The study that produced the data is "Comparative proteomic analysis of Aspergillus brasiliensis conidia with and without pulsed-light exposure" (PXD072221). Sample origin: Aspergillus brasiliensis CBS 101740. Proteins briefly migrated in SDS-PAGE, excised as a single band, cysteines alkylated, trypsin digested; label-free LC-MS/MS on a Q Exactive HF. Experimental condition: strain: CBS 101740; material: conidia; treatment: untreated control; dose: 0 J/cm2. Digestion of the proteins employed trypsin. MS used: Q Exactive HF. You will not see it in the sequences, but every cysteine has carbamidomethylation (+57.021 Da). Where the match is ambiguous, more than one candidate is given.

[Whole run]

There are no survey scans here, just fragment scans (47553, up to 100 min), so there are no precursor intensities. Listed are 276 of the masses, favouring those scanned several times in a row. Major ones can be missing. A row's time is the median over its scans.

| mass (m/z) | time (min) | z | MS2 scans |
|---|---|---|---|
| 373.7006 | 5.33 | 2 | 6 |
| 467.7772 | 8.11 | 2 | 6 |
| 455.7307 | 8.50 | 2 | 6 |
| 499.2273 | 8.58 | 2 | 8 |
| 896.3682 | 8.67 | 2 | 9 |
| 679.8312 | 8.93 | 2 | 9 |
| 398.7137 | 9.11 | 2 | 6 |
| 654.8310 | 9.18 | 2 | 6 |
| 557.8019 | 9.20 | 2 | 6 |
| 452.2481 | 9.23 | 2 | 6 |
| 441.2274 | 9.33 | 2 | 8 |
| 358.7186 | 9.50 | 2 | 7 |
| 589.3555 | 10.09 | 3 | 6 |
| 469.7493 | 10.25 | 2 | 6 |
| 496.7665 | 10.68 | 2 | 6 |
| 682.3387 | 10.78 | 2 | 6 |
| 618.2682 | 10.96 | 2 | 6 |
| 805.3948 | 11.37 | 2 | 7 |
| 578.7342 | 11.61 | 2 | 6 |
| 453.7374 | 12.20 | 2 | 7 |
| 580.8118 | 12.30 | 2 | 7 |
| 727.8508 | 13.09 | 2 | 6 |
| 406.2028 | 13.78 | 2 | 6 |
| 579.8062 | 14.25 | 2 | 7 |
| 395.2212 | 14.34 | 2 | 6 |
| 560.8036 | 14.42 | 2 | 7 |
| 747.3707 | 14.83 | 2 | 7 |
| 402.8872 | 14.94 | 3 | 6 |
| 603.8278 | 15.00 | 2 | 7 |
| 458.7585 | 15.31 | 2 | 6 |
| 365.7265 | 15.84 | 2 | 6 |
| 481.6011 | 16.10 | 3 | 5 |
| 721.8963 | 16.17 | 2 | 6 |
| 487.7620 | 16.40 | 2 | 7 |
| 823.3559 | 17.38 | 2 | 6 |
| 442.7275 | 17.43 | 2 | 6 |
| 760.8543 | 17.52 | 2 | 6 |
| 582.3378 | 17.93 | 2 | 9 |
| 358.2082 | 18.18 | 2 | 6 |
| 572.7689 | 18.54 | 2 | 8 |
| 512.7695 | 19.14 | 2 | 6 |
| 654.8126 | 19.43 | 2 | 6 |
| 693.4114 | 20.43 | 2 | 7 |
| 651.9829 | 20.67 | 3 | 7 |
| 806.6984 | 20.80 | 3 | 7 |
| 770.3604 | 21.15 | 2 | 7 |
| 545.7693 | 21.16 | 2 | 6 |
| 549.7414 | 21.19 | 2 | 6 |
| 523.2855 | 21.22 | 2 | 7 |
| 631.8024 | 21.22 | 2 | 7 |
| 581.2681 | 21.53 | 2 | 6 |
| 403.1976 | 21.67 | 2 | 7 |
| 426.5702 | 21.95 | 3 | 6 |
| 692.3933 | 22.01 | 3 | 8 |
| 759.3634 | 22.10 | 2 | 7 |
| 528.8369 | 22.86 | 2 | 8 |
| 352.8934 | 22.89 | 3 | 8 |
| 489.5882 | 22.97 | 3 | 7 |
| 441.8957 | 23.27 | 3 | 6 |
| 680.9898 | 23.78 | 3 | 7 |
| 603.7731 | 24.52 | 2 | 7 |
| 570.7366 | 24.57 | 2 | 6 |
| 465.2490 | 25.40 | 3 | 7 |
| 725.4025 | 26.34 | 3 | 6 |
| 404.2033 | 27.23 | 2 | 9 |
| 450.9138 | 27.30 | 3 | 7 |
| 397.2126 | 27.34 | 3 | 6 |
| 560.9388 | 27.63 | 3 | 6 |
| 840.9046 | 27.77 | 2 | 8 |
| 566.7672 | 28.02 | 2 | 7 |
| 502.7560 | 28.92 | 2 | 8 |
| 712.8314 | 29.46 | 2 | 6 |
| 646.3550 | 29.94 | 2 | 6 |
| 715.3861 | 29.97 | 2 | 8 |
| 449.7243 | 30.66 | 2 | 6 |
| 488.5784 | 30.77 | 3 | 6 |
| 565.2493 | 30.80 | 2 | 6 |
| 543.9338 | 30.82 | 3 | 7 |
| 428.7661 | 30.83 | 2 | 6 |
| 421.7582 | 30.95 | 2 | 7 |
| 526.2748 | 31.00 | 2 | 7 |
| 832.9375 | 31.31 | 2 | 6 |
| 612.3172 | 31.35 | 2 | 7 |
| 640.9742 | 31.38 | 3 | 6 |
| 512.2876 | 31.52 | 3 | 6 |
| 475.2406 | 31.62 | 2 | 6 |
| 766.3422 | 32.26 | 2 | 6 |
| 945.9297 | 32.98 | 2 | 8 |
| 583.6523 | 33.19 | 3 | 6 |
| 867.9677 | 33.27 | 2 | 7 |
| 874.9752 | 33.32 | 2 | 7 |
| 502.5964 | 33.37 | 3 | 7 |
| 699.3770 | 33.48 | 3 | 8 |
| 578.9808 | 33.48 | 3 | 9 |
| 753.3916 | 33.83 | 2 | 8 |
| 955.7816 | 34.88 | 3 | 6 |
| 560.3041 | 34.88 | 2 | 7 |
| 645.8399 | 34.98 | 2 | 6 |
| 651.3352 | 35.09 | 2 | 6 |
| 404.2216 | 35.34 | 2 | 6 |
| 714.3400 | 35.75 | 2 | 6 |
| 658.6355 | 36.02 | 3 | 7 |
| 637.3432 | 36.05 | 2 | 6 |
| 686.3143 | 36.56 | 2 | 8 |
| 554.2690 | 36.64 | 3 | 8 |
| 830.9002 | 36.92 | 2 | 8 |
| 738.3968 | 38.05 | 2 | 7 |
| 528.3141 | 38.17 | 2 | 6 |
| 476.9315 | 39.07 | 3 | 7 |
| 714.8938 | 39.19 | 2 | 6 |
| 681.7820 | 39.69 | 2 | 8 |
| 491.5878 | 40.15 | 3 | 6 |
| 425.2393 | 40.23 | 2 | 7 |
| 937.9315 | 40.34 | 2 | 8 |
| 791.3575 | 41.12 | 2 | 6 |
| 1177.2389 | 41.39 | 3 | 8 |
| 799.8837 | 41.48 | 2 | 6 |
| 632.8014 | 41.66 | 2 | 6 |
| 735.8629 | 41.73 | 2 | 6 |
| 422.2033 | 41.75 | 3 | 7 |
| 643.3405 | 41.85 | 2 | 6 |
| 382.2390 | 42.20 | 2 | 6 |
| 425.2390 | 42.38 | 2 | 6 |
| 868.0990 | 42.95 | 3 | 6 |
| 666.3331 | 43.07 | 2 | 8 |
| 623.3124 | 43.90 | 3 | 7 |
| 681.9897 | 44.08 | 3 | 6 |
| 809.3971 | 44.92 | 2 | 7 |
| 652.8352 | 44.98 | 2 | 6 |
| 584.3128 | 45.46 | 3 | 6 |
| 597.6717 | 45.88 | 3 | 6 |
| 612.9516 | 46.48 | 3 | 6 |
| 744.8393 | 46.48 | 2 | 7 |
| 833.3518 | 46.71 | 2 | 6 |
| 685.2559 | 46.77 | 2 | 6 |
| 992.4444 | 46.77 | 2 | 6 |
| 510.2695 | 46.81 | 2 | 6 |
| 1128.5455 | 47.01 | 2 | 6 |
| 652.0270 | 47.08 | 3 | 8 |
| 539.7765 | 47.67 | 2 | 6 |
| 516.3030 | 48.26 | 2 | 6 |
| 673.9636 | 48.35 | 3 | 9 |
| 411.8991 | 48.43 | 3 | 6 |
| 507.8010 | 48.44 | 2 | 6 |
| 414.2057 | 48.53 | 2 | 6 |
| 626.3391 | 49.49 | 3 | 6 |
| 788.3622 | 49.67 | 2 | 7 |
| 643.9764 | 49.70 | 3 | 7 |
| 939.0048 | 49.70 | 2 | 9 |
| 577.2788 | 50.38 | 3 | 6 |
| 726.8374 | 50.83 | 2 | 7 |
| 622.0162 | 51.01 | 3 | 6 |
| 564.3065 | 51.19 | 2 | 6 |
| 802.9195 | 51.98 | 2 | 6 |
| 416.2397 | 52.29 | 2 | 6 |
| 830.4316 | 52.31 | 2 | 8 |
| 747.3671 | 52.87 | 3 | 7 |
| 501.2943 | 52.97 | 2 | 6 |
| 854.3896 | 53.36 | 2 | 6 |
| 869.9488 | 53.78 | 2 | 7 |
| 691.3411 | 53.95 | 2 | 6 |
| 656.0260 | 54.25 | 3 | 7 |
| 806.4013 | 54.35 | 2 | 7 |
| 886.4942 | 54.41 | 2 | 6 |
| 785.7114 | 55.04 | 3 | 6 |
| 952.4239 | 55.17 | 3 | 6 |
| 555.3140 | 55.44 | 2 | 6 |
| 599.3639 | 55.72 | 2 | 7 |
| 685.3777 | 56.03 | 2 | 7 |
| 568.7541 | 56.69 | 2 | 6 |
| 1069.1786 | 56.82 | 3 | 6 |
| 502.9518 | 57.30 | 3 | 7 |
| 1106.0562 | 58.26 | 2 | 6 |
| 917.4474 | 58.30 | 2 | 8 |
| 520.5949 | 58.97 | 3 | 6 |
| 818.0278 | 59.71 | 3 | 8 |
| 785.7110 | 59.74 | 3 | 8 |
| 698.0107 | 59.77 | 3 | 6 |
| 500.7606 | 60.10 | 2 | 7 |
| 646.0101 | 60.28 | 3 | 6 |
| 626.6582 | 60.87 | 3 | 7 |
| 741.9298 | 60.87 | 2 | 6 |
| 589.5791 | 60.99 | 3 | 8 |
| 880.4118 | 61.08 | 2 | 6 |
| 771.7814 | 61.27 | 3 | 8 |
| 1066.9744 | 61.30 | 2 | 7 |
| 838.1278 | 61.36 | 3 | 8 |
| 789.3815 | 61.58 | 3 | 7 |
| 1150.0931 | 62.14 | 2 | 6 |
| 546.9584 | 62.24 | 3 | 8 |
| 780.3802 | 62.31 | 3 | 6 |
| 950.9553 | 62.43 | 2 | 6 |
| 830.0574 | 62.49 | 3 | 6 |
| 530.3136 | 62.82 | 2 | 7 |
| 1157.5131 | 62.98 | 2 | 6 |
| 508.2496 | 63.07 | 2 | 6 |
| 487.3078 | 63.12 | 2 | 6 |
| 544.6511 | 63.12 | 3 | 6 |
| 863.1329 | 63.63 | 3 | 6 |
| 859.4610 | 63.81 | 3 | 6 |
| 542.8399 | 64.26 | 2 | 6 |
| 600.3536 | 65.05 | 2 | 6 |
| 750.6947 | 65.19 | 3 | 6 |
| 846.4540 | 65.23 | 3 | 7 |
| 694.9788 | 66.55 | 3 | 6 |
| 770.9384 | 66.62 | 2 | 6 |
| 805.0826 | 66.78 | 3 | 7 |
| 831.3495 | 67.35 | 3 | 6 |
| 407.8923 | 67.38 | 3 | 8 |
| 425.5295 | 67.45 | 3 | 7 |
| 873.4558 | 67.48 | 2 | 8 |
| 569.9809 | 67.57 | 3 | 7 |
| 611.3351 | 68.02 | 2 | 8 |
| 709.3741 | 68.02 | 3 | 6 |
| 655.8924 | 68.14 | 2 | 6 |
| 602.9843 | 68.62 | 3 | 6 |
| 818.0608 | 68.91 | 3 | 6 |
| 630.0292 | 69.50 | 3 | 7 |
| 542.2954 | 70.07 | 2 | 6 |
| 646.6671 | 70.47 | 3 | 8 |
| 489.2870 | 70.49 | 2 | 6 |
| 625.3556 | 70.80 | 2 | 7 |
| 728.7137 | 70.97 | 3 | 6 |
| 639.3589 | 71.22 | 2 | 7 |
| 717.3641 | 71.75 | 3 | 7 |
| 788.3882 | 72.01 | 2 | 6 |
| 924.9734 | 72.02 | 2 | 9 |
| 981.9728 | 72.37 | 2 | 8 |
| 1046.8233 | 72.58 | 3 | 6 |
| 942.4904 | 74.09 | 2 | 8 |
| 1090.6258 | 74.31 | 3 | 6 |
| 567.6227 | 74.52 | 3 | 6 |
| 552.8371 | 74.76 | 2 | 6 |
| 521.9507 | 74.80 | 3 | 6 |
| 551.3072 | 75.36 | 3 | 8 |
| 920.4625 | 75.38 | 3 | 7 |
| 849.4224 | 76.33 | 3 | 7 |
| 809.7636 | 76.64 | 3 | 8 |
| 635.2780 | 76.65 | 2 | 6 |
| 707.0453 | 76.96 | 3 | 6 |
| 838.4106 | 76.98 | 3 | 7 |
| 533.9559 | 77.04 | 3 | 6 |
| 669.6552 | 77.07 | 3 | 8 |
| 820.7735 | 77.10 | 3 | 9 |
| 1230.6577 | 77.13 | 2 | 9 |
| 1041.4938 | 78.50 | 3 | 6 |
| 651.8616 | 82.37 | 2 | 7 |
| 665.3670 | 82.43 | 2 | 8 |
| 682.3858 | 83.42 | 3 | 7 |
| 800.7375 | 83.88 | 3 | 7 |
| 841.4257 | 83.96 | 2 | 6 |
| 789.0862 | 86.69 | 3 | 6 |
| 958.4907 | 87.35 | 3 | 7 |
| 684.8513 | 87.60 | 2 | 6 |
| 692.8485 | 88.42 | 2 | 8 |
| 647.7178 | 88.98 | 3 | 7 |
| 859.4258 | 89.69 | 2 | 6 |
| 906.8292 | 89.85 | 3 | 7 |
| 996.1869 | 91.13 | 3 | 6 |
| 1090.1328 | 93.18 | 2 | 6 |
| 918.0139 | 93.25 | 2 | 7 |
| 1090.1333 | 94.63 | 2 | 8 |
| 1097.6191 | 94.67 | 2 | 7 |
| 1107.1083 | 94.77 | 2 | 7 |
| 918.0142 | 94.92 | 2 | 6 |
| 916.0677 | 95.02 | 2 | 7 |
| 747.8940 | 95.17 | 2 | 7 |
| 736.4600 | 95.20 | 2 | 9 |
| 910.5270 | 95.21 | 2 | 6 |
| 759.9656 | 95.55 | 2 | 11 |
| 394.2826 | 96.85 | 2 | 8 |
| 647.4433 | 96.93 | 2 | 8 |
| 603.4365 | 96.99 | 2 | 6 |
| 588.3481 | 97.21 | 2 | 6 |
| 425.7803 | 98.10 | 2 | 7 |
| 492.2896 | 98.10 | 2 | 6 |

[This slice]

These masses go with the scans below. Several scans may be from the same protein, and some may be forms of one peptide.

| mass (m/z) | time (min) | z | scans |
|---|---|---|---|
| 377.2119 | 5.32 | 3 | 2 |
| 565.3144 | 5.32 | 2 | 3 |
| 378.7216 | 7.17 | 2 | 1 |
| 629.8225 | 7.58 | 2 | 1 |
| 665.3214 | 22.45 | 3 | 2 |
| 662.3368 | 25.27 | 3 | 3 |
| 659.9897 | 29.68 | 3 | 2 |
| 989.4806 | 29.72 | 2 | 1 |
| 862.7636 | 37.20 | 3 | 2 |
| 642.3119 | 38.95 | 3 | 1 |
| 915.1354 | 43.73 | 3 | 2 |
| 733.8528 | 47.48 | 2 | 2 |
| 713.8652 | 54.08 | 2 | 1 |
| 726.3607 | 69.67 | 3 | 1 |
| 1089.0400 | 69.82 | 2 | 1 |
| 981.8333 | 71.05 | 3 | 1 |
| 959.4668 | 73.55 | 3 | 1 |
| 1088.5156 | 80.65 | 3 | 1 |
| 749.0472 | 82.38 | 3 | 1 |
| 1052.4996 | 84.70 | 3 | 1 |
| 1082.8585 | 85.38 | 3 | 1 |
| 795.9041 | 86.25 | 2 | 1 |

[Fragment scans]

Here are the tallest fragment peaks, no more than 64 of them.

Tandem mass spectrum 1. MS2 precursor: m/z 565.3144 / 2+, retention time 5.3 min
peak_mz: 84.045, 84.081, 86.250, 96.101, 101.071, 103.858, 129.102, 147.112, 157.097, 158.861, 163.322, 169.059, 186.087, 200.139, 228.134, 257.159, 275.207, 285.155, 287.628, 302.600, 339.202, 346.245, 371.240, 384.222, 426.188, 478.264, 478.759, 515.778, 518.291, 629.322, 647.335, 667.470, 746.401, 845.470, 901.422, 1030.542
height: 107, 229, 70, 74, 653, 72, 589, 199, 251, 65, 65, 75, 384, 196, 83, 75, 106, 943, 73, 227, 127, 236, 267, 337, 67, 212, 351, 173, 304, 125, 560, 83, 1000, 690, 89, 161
Peptide candidates:
1) VGQVVEGDAKK (0.99)
Protein: DUF6987 domain-containing protein (ASPBRDRAFT_130294, A0A1L9UDQ2)
Annotation: 84.045 imm. E-H2O; 84.081 imm. K-NH3; 101.071 imm. Q; 129.102 a2; 147.112 y1; 157.097 b2; 186.087 internal GQ; 200.139 internal AK; 228.134 internal QV; 257.159 a3; 275.207 y2; 285.155 b3; 346.245 y3; 384.222 b4; 478.264 y9-H2O++; 478.759 y9-NH3++; 515.778 y10++; 518.291 y5; 629.322 y6-H2O; 647.335 y6; 746.401 y7; 845.470 y8; 1030.542 y10

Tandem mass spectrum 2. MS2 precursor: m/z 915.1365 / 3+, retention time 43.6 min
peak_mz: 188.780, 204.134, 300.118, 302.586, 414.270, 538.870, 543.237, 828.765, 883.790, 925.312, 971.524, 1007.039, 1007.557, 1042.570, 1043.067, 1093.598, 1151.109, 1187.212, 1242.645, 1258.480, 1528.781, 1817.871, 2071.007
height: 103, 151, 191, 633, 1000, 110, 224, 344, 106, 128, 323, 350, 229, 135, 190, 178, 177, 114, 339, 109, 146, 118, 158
Peptide candidates:
1) GAMPSDTAAGSSSAAGLVDKGKEAAVPLGK (0.60)
2) anything else (0.40)
Protein: DUF6987 domain-containing protein (ASPBRDRAFT_130294, A0A1L9UDQ2), if the peptide is right
Annotation: 204.134 y2; 300.118 internal PSD; 414.270 y4; 543.237 internal PSDTAA; 828.765 y27+++; 971.524 y21++; 1007.039 y22++; 1042.570 y23++; 1043.067 y23++ isotope; 1242.645 y27++

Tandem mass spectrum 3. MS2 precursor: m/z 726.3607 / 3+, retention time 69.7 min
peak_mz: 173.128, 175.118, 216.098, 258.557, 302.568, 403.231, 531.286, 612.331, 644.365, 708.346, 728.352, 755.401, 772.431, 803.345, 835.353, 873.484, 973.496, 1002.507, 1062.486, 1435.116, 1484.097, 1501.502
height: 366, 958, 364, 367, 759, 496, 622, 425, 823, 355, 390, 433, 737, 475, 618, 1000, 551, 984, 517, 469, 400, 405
Peptide candidates:
1) APTESYADIGGLETQIQEVR (0.90)
Protein: 26S proteasome regulatory subunit 4 homolog (ASPBRDRAFT_57964, A0A1L9UAB2)
Annotation: 175.118 y1; 403.231 y3; 531.286 y4; 644.365 y5; 755.401 y6-NH3; 772.431 y6; 835.353 b8; 873.484 y7; 1002.507 y8; 1062.486 b11

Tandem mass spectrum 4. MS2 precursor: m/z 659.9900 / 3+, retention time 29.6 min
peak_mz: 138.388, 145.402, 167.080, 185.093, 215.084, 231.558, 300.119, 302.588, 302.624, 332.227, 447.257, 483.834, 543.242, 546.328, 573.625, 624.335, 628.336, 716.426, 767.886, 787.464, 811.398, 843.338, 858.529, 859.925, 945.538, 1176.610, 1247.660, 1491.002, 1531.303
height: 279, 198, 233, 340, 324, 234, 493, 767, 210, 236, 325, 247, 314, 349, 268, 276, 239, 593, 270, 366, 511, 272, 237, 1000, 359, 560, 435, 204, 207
Peptide candidates:
1) GAMPSDTAAGSSSAAGLVDKGK (0.99)
Protein: DUF6987 domain-containing protein (ASPBRDRAFT_130294, A0A1L9UDQ2)
Annotation: 167.080 internal PS-H2O; 185.093 internal PS; 300.119 internal PSD; 332.227 y3; 447.257 y4; 543.242 internal PSDTAA; 546.328 y5; 573.625 y19+++; 624.335 y14++; 716.426 y7; 767.886 y17++; 787.464 y8; 811.398 y18++; 859.925 y19++; 945.538 y10; 1176.610 y13; 1247.660 y14

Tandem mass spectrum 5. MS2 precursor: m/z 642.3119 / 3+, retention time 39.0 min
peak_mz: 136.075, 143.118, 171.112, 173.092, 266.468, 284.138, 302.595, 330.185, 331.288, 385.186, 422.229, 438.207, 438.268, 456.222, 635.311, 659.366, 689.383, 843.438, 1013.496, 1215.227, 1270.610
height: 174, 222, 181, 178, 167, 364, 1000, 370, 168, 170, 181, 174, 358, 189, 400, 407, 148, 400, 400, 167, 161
Peptide candidates:
1) AEPWTAPEEAPSPMAGRK (0.60)
2) anything else (0.40)
Protein: DUF6987 domain-containing protein (ASPBRDRAFT_130294, A0A1L9UDQ2), if the peptide is right
Annotation: 173.092 a2; 330.185 y6++; 385.186 internal PWT; 422.229 y8++; 456.222 internal PWTA; 635.311 y12++; 659.366 y6; 843.438 y8

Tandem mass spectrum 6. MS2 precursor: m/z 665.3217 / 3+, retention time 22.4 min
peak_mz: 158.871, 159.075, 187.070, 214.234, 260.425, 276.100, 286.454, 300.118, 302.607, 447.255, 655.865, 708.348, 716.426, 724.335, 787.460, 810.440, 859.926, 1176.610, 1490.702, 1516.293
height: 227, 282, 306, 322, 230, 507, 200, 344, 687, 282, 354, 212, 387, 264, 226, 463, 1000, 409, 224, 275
Against scan 4, the neutral mass is about 16.00 Da heavier. The peaks in common include scan 4's y4, y7, y8, y13 and y19++.
Peptide candidates:
1) GAM(+15.99)PSDTAAGSSSAAGLVDKGK (0.60)
2) anything else (0.40)
Protein: DUF6987 domain-containing protein (ASPBRDRAFT_130294, A0A1L9UDQ2), if the peptide is right
Annotation: 276.100 b3; 300.118 internal PSD; 447.255 y4; 716.426 y7; 787.460 y8; 859.926 y19++; 1176.610 y13

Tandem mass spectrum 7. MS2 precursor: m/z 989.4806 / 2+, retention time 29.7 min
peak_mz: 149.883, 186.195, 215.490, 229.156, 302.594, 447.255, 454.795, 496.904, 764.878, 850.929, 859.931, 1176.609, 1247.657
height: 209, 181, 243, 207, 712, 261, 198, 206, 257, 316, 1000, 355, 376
Same neutral mass as scan 4, at another charge and at about the same time. Recurring here: that scan's y4, y13, y14 and y19++.
Peptide candidates:
1) GAMPSDTAAGSSSAAGLVDKGK (0.60)
2) anything else (0.40)
Protein: DUF6987 domain-containing protein (ASPBRDRAFT_130294, A0A1L9UDQ2), if the peptide is right
Annotation: 447.255 y4; 850.929 y19-H2O++; 859.931 y19++; 1176.609 y13; 1247.657 y14

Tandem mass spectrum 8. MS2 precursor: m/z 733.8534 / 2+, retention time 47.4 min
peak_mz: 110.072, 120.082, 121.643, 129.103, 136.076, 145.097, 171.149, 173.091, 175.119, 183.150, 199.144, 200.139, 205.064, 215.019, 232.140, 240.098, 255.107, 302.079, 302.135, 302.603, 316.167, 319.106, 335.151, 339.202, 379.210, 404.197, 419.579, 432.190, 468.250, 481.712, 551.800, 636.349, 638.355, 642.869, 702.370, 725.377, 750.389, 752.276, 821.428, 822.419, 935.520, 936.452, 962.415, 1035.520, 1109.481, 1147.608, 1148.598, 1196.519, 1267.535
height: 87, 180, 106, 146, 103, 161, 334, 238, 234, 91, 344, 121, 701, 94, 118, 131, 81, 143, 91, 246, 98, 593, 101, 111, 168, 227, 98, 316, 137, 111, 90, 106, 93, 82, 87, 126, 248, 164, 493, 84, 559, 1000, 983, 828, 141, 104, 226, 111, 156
Peptide candidates:
1) M(+15.99)GNIVDANGTVFGR (0.99)
Protein: DUF6987 domain-containing protein (ASPBRDRAFT_130294, A0A1L9UDQ2)
Annotation: 120.082 imm. F; 175.119 y1; 205.064 b2; 232.140 y2; 255.107 b3-CH4SO; 302.079 b3-NH3; 319.106 b3; 379.210 y3; 404.197 a4; 432.190 b4; 636.349 y6; 750.389 y7; 821.428 y8; 936.452 y9; 1035.520 y10; 1148.598 y11
Probably mixed in: VVASFPIACGECR [z=2] - 199.144 b2; 335.151 y2; 752.276 y6; 962.415 y8; 1109.481 y9; 1196.519 y10

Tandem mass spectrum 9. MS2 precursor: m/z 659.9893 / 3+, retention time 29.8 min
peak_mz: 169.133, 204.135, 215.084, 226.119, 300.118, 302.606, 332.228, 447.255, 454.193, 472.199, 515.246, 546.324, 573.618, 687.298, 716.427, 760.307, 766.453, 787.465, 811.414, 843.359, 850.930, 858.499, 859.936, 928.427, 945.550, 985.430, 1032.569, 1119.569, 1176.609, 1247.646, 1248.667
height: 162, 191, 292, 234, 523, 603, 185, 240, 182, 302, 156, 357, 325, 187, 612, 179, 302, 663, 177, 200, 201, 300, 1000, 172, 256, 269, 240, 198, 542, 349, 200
The same precursor as scan 4 and at about the same time. Recurring here: scan 4's y7, y8, y10, y13, y14, y18++, y19++ and y19+++.
Peptide candidates:
1) GAMPSDTAAGSSSAAGLVDKGK (0.99)
Protein: DUF6987 domain-containing protein (ASPBRDRAFT_130294, A0A1L9UDQ2)
Annotation: 204.135 y2; 300.118 internal PSD; 332.228 y3; 447.255 y4; 546.324 y5; 573.618 y19+++; 716.427 y7; 787.465 y8; 811.414 y18++; 850.930 y19-H2O++; 858.499 y9; 859.936 y19++; 945.550 y10; 1032.569 y11; 1176.609 y13; 1247.646 y14

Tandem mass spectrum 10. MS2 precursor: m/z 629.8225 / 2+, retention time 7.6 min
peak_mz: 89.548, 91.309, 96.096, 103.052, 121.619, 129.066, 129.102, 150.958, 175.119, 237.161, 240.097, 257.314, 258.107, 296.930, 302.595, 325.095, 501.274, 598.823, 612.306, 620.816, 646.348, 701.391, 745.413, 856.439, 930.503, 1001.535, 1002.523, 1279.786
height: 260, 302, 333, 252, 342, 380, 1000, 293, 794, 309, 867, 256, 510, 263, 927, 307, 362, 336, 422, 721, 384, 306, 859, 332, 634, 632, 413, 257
Peptide candidates:
1) EQAGQVEDKVR (0.99)
Protein: DUF6987 domain-containing protein (ASPBRDRAFT_130294, A0A1L9UDQ2)
Annotation: 129.066 internal AG; 175.119 y1; 240.097 b2-H2O; 258.107 b2; 501.274 y9++; 620.816 p-H2O++; 646.348 y5; 745.413 y6; 856.439 y7-NH3; 930.503 y8; 1001.535 y9

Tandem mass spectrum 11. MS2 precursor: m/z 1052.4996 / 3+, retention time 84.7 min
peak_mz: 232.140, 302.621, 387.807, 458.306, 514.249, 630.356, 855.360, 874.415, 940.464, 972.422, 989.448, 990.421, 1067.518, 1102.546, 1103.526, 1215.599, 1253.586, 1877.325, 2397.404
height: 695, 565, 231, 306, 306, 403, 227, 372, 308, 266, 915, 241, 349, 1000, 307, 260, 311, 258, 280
Peptide candidates:
1) VIEGDPEDLVGQTVDADGEILDEDGDLIGR selected as M+1 (0.55)
2) VIEGDPEDLVGQ(+0.98)TVDADGEILDEDGDLIGR (0.35)
Protein: DUF6987 domain-containing protein (ASPBRDRAFT_130294, A0A1L9UDQ2)
Annotation (first sequence): 232.140 y2; 458.306 y4; 514.249 b5; 630.356 y6; 855.360 b8; 874.415 y8; 972.422 y9-NH3; 989.448 y9; 1067.518 b10; 1102.546 y10; 1215.599 y11

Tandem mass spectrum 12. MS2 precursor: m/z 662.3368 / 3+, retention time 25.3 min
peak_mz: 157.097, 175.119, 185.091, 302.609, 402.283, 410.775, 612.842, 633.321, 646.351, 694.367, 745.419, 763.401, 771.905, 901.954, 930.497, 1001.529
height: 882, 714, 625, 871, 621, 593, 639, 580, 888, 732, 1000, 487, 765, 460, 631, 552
Compared with scan 10, the neutral mass is about 726.36 Da heavier. Shared peaks include that scan's y1, y5, y6, y8 and y9.
Peptide candidates:
1) SPEEGVKEQAGQVEDKVR (0.90)
Protein: DUF6987 domain-containing protein (ASPBRDRAFT_130294, A0A1L9UDQ2)
Annotation: 157.097 a2; 175.119 y1; 185.091 b2; 402.283 y3; 633.321 y17+++; 646.351 y5; 745.419 y6; 763.401 y14-NH3++; 771.905 y14++; 930.497 y8; 1001.529 y9

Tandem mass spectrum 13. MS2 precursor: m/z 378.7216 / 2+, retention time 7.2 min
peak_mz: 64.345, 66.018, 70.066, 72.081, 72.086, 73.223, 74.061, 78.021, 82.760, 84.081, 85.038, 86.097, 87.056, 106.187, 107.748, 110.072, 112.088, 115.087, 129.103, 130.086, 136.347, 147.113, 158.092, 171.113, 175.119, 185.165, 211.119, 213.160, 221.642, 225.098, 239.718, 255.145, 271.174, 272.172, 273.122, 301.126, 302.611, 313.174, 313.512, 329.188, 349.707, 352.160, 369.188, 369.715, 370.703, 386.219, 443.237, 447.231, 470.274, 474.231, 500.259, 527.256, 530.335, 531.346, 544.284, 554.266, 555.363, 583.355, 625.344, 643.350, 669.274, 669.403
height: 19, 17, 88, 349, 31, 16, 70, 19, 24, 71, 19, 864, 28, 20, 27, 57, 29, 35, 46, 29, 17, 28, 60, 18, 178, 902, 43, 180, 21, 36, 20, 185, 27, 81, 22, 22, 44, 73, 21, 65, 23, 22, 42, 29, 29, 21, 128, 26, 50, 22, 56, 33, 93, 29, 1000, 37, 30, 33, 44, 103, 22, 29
Peptide candidates:
1) LVTGNPR (0.99)
Protein: DUF6987 domain-containing protein (ASPBRDRAFT_130294, A0A1L9UDQ2)
Annotation: 70.066 imm. P; 72.081 imm. V; 74.061 imm. T; 86.097 imm. L/I; 87.056 imm. N; 112.088 imm. R-NH3; 158.092 y1-NH3; 175.119 y1; 185.165 a2; 213.160 b2; 255.145 y2-NH3; 272.172 y2; 273.122 internal TGN; 313.174 y6-H2O++; 369.188 y3-NH3; 369.715 p-H2O++; 443.237 y4; 527.256 y5-NH3; 544.284 y5; 625.344 y6-H2O; 643.350 y6

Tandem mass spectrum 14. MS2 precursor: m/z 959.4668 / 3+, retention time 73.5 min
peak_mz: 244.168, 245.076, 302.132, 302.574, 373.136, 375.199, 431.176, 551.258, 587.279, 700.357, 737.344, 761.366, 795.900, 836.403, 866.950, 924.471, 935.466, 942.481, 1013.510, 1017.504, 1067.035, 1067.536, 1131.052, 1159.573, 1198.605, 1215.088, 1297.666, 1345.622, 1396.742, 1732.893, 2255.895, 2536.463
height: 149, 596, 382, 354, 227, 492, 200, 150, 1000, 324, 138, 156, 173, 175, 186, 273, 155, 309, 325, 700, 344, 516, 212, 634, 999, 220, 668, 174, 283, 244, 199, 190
Peptide candidates:
1) SVDEQGQVWDAAGHVVGQAELLPDAER (0.99)
Protein: DUF6987 domain-containing protein (ASPBRDRAFT_130294, A0A1L9UDQ2)
Annotation: 245.076 internal DE; 302.132 b3; 373.136 internal DEQ; 375.199 y3; 431.176 b4; 587.279 y5; 700.357 y6; 795.900 y15++; 866.950 y17++; 924.471 y18++; 942.481 y8; 1013.510 y9; 1017.504 y19++; 1067.035 y20++; 1067.536 y20++ isotope; 1131.052 y21++; 1159.573 y22++; 1198.605 y11; 1215.088 y23-NH3++; 1297.666 y12; 1345.622 y25++; 1396.742 y13; 1732.893 y17

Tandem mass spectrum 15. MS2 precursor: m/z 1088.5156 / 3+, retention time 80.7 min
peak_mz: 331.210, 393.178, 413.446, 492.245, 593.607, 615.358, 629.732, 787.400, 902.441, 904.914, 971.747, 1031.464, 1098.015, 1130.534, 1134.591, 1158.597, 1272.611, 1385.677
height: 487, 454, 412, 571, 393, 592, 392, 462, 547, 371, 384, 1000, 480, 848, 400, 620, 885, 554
Peptide candidates:
1) DLTRPFQEGIDLM(+15.99)VN(+0.98)GSGWVEDGDGNIVGR (0.50)
2) DLTRPFQEGIDLM(+15.99)VNGSGWVEDGDGNIVGR selected as M+1 (0.05)
3) anything else (0.45)
Protein: DUF6987 domain-containing protein (ASPBRDRAFT_130294, A0A1L9UDQ2), if the peptide is right
Annotation (first sequence): 331.210 y3; 615.358 y6; 787.400 y8; 902.441 y9; 1031.464 y10; 1130.534 y11; 1272.611 b11; 1385.677 b12

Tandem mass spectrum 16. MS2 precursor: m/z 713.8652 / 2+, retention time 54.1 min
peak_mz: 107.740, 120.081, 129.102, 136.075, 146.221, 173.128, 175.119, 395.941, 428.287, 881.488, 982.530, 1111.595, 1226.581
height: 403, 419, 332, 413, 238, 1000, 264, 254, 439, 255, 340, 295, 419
Peptide candidates:
1) TVDETYYPGLIR (0.90)
Protein: Pyruvate dehydrogenase E1 component subunit alpha (ASPBRDRAFT_112818, A0A1L9V1N2)
Annotation: 136.075 imm. Y; 173.128 a2; 175.119 y1; 881.488 y7; 982.530 y8; 1111.595 y9; 1226.581 y10

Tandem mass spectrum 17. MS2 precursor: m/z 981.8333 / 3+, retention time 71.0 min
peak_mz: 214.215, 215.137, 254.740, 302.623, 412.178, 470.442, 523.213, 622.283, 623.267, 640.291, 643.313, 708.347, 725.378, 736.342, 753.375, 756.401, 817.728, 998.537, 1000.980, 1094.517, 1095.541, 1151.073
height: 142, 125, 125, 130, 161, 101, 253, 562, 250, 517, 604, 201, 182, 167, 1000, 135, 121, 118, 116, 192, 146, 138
Peptide candidates:
1) TIAADGLIWGDNGEVM(+15.99)GKVELIPQNER selected as M+2 (0.35)
2) TIAADGLIWGDN(+0.98)GEVM(+15.99)GKVELIPQNER selected as M+1 (0.25)
3) anything else (0.40)
Protein: DUF6987 domain-containing protein (ASPBRDRAFT_130294, A0A1L9UDQ2), if the peptide is right
Annotation (first sequence): 215.137 b2; 643.313 y5; 756.401 y6; 998.537 b10; 1000.980 y18++; 1095.541 b11-H2O

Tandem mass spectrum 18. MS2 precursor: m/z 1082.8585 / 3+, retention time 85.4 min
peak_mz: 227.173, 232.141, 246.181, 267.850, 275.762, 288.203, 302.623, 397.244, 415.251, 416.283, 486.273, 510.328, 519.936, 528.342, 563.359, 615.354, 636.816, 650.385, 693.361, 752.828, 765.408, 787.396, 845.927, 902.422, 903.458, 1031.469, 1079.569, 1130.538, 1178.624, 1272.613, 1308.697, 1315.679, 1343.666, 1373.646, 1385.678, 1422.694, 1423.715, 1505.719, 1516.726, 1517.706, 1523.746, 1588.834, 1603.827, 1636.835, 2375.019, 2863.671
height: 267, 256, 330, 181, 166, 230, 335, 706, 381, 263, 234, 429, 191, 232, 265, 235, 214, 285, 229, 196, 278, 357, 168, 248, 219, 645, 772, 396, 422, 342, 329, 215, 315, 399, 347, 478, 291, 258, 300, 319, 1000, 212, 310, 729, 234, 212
Peptide candidates:
1) DLTRPFQEGIDLMVNGSGWVEDGDGNIVGR (0.90)
Protein: DUF6987 domain-containing protein (ASPBRDRAFT_130294, A0A1L9UDQ2)
Annotation: 232.141 y2; 486.273 b4; 615.354 y6; 636.816 b11++; 693.361 b12++; 787.396 y8; 902.422 y9; 1031.469 y10; 1130.538 y11; 1272.613 b11; 1373.646 y13; 1516.726 b13; 1517.706 y15
Probably mixed in: ILTSILTDEVSNLDSFGIVK [z=2] - 227.173 b2; 246.181 y2; 415.251 b4; 416.283 y4; 650.385 y6; 765.408 y7; 1079.569 y10; 1523.746 y14; 1636.835 y15

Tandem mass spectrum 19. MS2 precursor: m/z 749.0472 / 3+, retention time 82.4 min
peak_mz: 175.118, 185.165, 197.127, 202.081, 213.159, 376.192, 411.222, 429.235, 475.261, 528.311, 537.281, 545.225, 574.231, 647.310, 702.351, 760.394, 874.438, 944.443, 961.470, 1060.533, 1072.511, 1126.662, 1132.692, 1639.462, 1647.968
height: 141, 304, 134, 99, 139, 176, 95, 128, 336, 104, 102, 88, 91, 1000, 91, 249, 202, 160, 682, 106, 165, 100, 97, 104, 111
Peptide candidates:
1) VLDTVGTDVGDLVSNLGDVSNR (0.99)
Protein: Uncharacterized protein (ASPBRDRAFT_42357, A0A1L9UM30)
Annotation: 175.118 y1; 185.165 a2; 202.081 internal SN; 213.159 b2; 376.192 y3; 411.222 b4-H2O; 429.235 b4; 475.261 y4; 647.310 y6; 760.394 y7; 874.438 y8; 944.443 y9-NH3; 961.470 y9; 1060.533 y10; 1072.511 b11

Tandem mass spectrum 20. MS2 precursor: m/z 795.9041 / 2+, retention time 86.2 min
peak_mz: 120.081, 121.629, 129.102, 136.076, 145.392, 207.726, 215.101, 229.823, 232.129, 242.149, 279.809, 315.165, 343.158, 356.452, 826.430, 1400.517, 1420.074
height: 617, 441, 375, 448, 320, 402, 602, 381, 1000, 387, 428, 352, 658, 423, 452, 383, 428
Peptide candidates:
1) VGDAVGEVVYALGENV (0.60)
2) anything else (0.40)
Protein: Uncharacterized protein (ASPBRDRAFT_42357, A0A1L9UM30), if the peptide is right
Annotation: 129.102 a2; 136.076 imm. Y; 215.101 y2-NH3; 232.129 y2; 242.149 internal ALG; 315.165 a4; 343.158 b4; 826.430 b9

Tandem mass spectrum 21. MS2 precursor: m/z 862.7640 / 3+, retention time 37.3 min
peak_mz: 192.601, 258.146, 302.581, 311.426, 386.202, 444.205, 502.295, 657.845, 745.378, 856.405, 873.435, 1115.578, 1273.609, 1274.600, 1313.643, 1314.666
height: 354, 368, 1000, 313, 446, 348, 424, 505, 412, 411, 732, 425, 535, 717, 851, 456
Peptide candidates:
1) VGKDIEGMKDEAPTELQDQVQQK (0.60)
2) anything else (0.40)
Protein: DUF6987 domain-containing protein (ASPBRDRAFT_130294, A0A1L9UDQ2), if the peptide is right
Annotation: 258.146 y2-NH3; 386.202 y3-NH3; 444.205 internal KDEA; 502.295 y4; 745.378 y6; 856.405 y7-NH3; 873.435 y7; 1273.609 b12

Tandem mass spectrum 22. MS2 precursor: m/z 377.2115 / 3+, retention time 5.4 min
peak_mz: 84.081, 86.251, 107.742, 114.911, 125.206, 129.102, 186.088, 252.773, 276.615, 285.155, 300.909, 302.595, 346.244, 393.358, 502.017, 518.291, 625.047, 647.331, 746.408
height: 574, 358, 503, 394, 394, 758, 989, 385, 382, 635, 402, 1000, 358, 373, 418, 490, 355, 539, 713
The same neutral mass as scan 1, in a different charge state and at about the same time. Recurring here: that scan's b3, y3, y5, y6 and y7.
Peptide candidates:
1) VGQVVEGDAKK (0.99)
Protein: DUF6987 domain-containing protein (ASPBRDRAFT_130294, A0A1L9UDQ2)
Annotation: 84.081 imm. K-NH3; 129.102 a2; 285.155 b3; 346.244 y3; 518.291 y5; 647.331 y6; 746.408 y7

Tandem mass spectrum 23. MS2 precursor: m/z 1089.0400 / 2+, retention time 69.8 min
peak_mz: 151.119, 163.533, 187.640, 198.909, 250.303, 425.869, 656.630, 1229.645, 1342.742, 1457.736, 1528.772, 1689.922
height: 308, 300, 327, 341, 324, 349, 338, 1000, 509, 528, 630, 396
Peptide candidates:
1) APTESYADIGGLETQIQEVR (0.60)
2) anything else (0.40)
Protein: 26S proteasome regulatory subunit 4 homolog (ASPBRDRAFT_57964, A0A1L9UAB2), if the peptide is right
Annotation: 1229.645 y11; 1342.742 y12; 1457.736 y13; 1528.772 y14

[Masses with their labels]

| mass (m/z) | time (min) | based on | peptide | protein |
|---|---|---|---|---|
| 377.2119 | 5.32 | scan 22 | VGQVVEGDAKK | DUF6987 domain-containing protein (A0A1L9UDQ2) |
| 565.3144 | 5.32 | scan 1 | VGQVVEGDAKK | DUF6987 domain-containing protein (A0A1L9UDQ2) |
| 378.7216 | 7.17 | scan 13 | LVTGNPR | DUF6987 domain-containing protein (A0A1L9UDQ2) |
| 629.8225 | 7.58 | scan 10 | EQAGQVEDKVR | DUF6987 domain-containing protein (A0A1L9UDQ2) |
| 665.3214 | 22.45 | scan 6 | GAM(+15.99)PSDTAAGSSSAAGLVDKGK (uncertain) | DUF6987 domain-containing protein (A0A1L9UDQ2), if the peptide is right |
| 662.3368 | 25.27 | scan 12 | SPEEGVKEQAGQVEDKVR | DUF6987 domain-containing protein (A0A1L9UDQ2) |
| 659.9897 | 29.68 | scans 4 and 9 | GAMPSDTAAGSSSAAGLVDKGK | DUF6987 domain-containing protein (A0A1L9UDQ2) |
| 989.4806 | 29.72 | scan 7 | GAMPSDTAAGSSSAAGLVDKGK (uncertain) | DUF6987 domain-containing protein (A0A1L9UDQ2), if the peptide is right |
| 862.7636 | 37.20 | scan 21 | VGKDIEGMKDEAPTELQDQVQQK (uncertain) | DUF6987 domain-containing protein (A0A1L9UDQ2), if the peptide is right |
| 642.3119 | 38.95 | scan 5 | AEPWTAPEEAPSPMAGRK (uncertain) | DUF6987 domain-containing protein (A0A1L9UDQ2), if the peptide is right |
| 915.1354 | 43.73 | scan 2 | GAMPSDTAAGSSSAAGLVDKGKEAAVPLGK (uncertain) | DUF6987 domain-containing protein (A0A1L9UDQ2), if the peptide is right |
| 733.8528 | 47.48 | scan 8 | M(+15.99)GNIVDANGTVFGR | DUF6987 domain-containing protein (A0A1L9UDQ2) |
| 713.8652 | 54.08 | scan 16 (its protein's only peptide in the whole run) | TVDETYYPGLIR | Pyruvate dehydrogenase E1 component subunit alpha (A0A1L9V1N2) (rests on one peptide) |
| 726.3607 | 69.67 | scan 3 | APTESYADIGGLETQIQEVR | 26S proteasome regulatory subunit 4 homolog (A0A1L9UAB2) |
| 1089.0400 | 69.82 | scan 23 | APTESYADIGGLETQIQEVR (uncertain) | 26S proteasome regulatory subunit 4 homolog (A0A1L9UAB2), if the peptide is right |
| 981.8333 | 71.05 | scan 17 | TIAADGLIWGDNGEVM(+15.99)GKVELIPQNER selected as M+2 (only a guess) | DUF6987 domain-containing protein (A0A1L9UDQ2), if the peptide is right |
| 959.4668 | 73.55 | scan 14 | SVDEQGQVWDAAGHVVGQAELLPDAER | DUF6987 domain-containing protein (A0A1L9UDQ2) |
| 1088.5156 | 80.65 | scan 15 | DLTRPFQEGIDLM(+15.99)VN(+0.98)GSGWVEDGDGNIVGR (uncertain) | DUF6987 domain-containing protein (A0A1L9UDQ2), if the peptide is right |
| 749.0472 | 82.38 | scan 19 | VLDTVGTDVGDLVSNLGDVSNR | Uncharacterized protein (A0A1L9UM30) |
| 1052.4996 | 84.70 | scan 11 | VIEGDPEDLVGQTVDADGEILDEDGDLIGR selected as M+1 (uncertain) | DUF6987 domain-containing protein (A0A1L9UDQ2) |
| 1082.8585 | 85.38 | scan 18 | DLTRPFQEGIDLMVNGSGWVEDGDGNIVGR | DUF6987 domain-containing protein (A0A1L9UDQ2) |
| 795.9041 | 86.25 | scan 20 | VGDAVGEVVYALGENV (uncertain) | Uncharacterized protein (A0A1L9UM30), if the peptide is right |

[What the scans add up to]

- Scans 1, 4, 8, 9, 10, 11, 12, 13, 14, 18 and 22: 9 peptides of DUF6987 domain-containing protein (ASPBRDRAFT_130294, A0A1L9UDQ2). These scans cover residues 69-86, 132-153, 263-292, 410-420, 528-557, 614-634 and 640-666 of its 1026 residues. Scans 2, 5, 6, 7, 15, 17 and 21 may belong here too.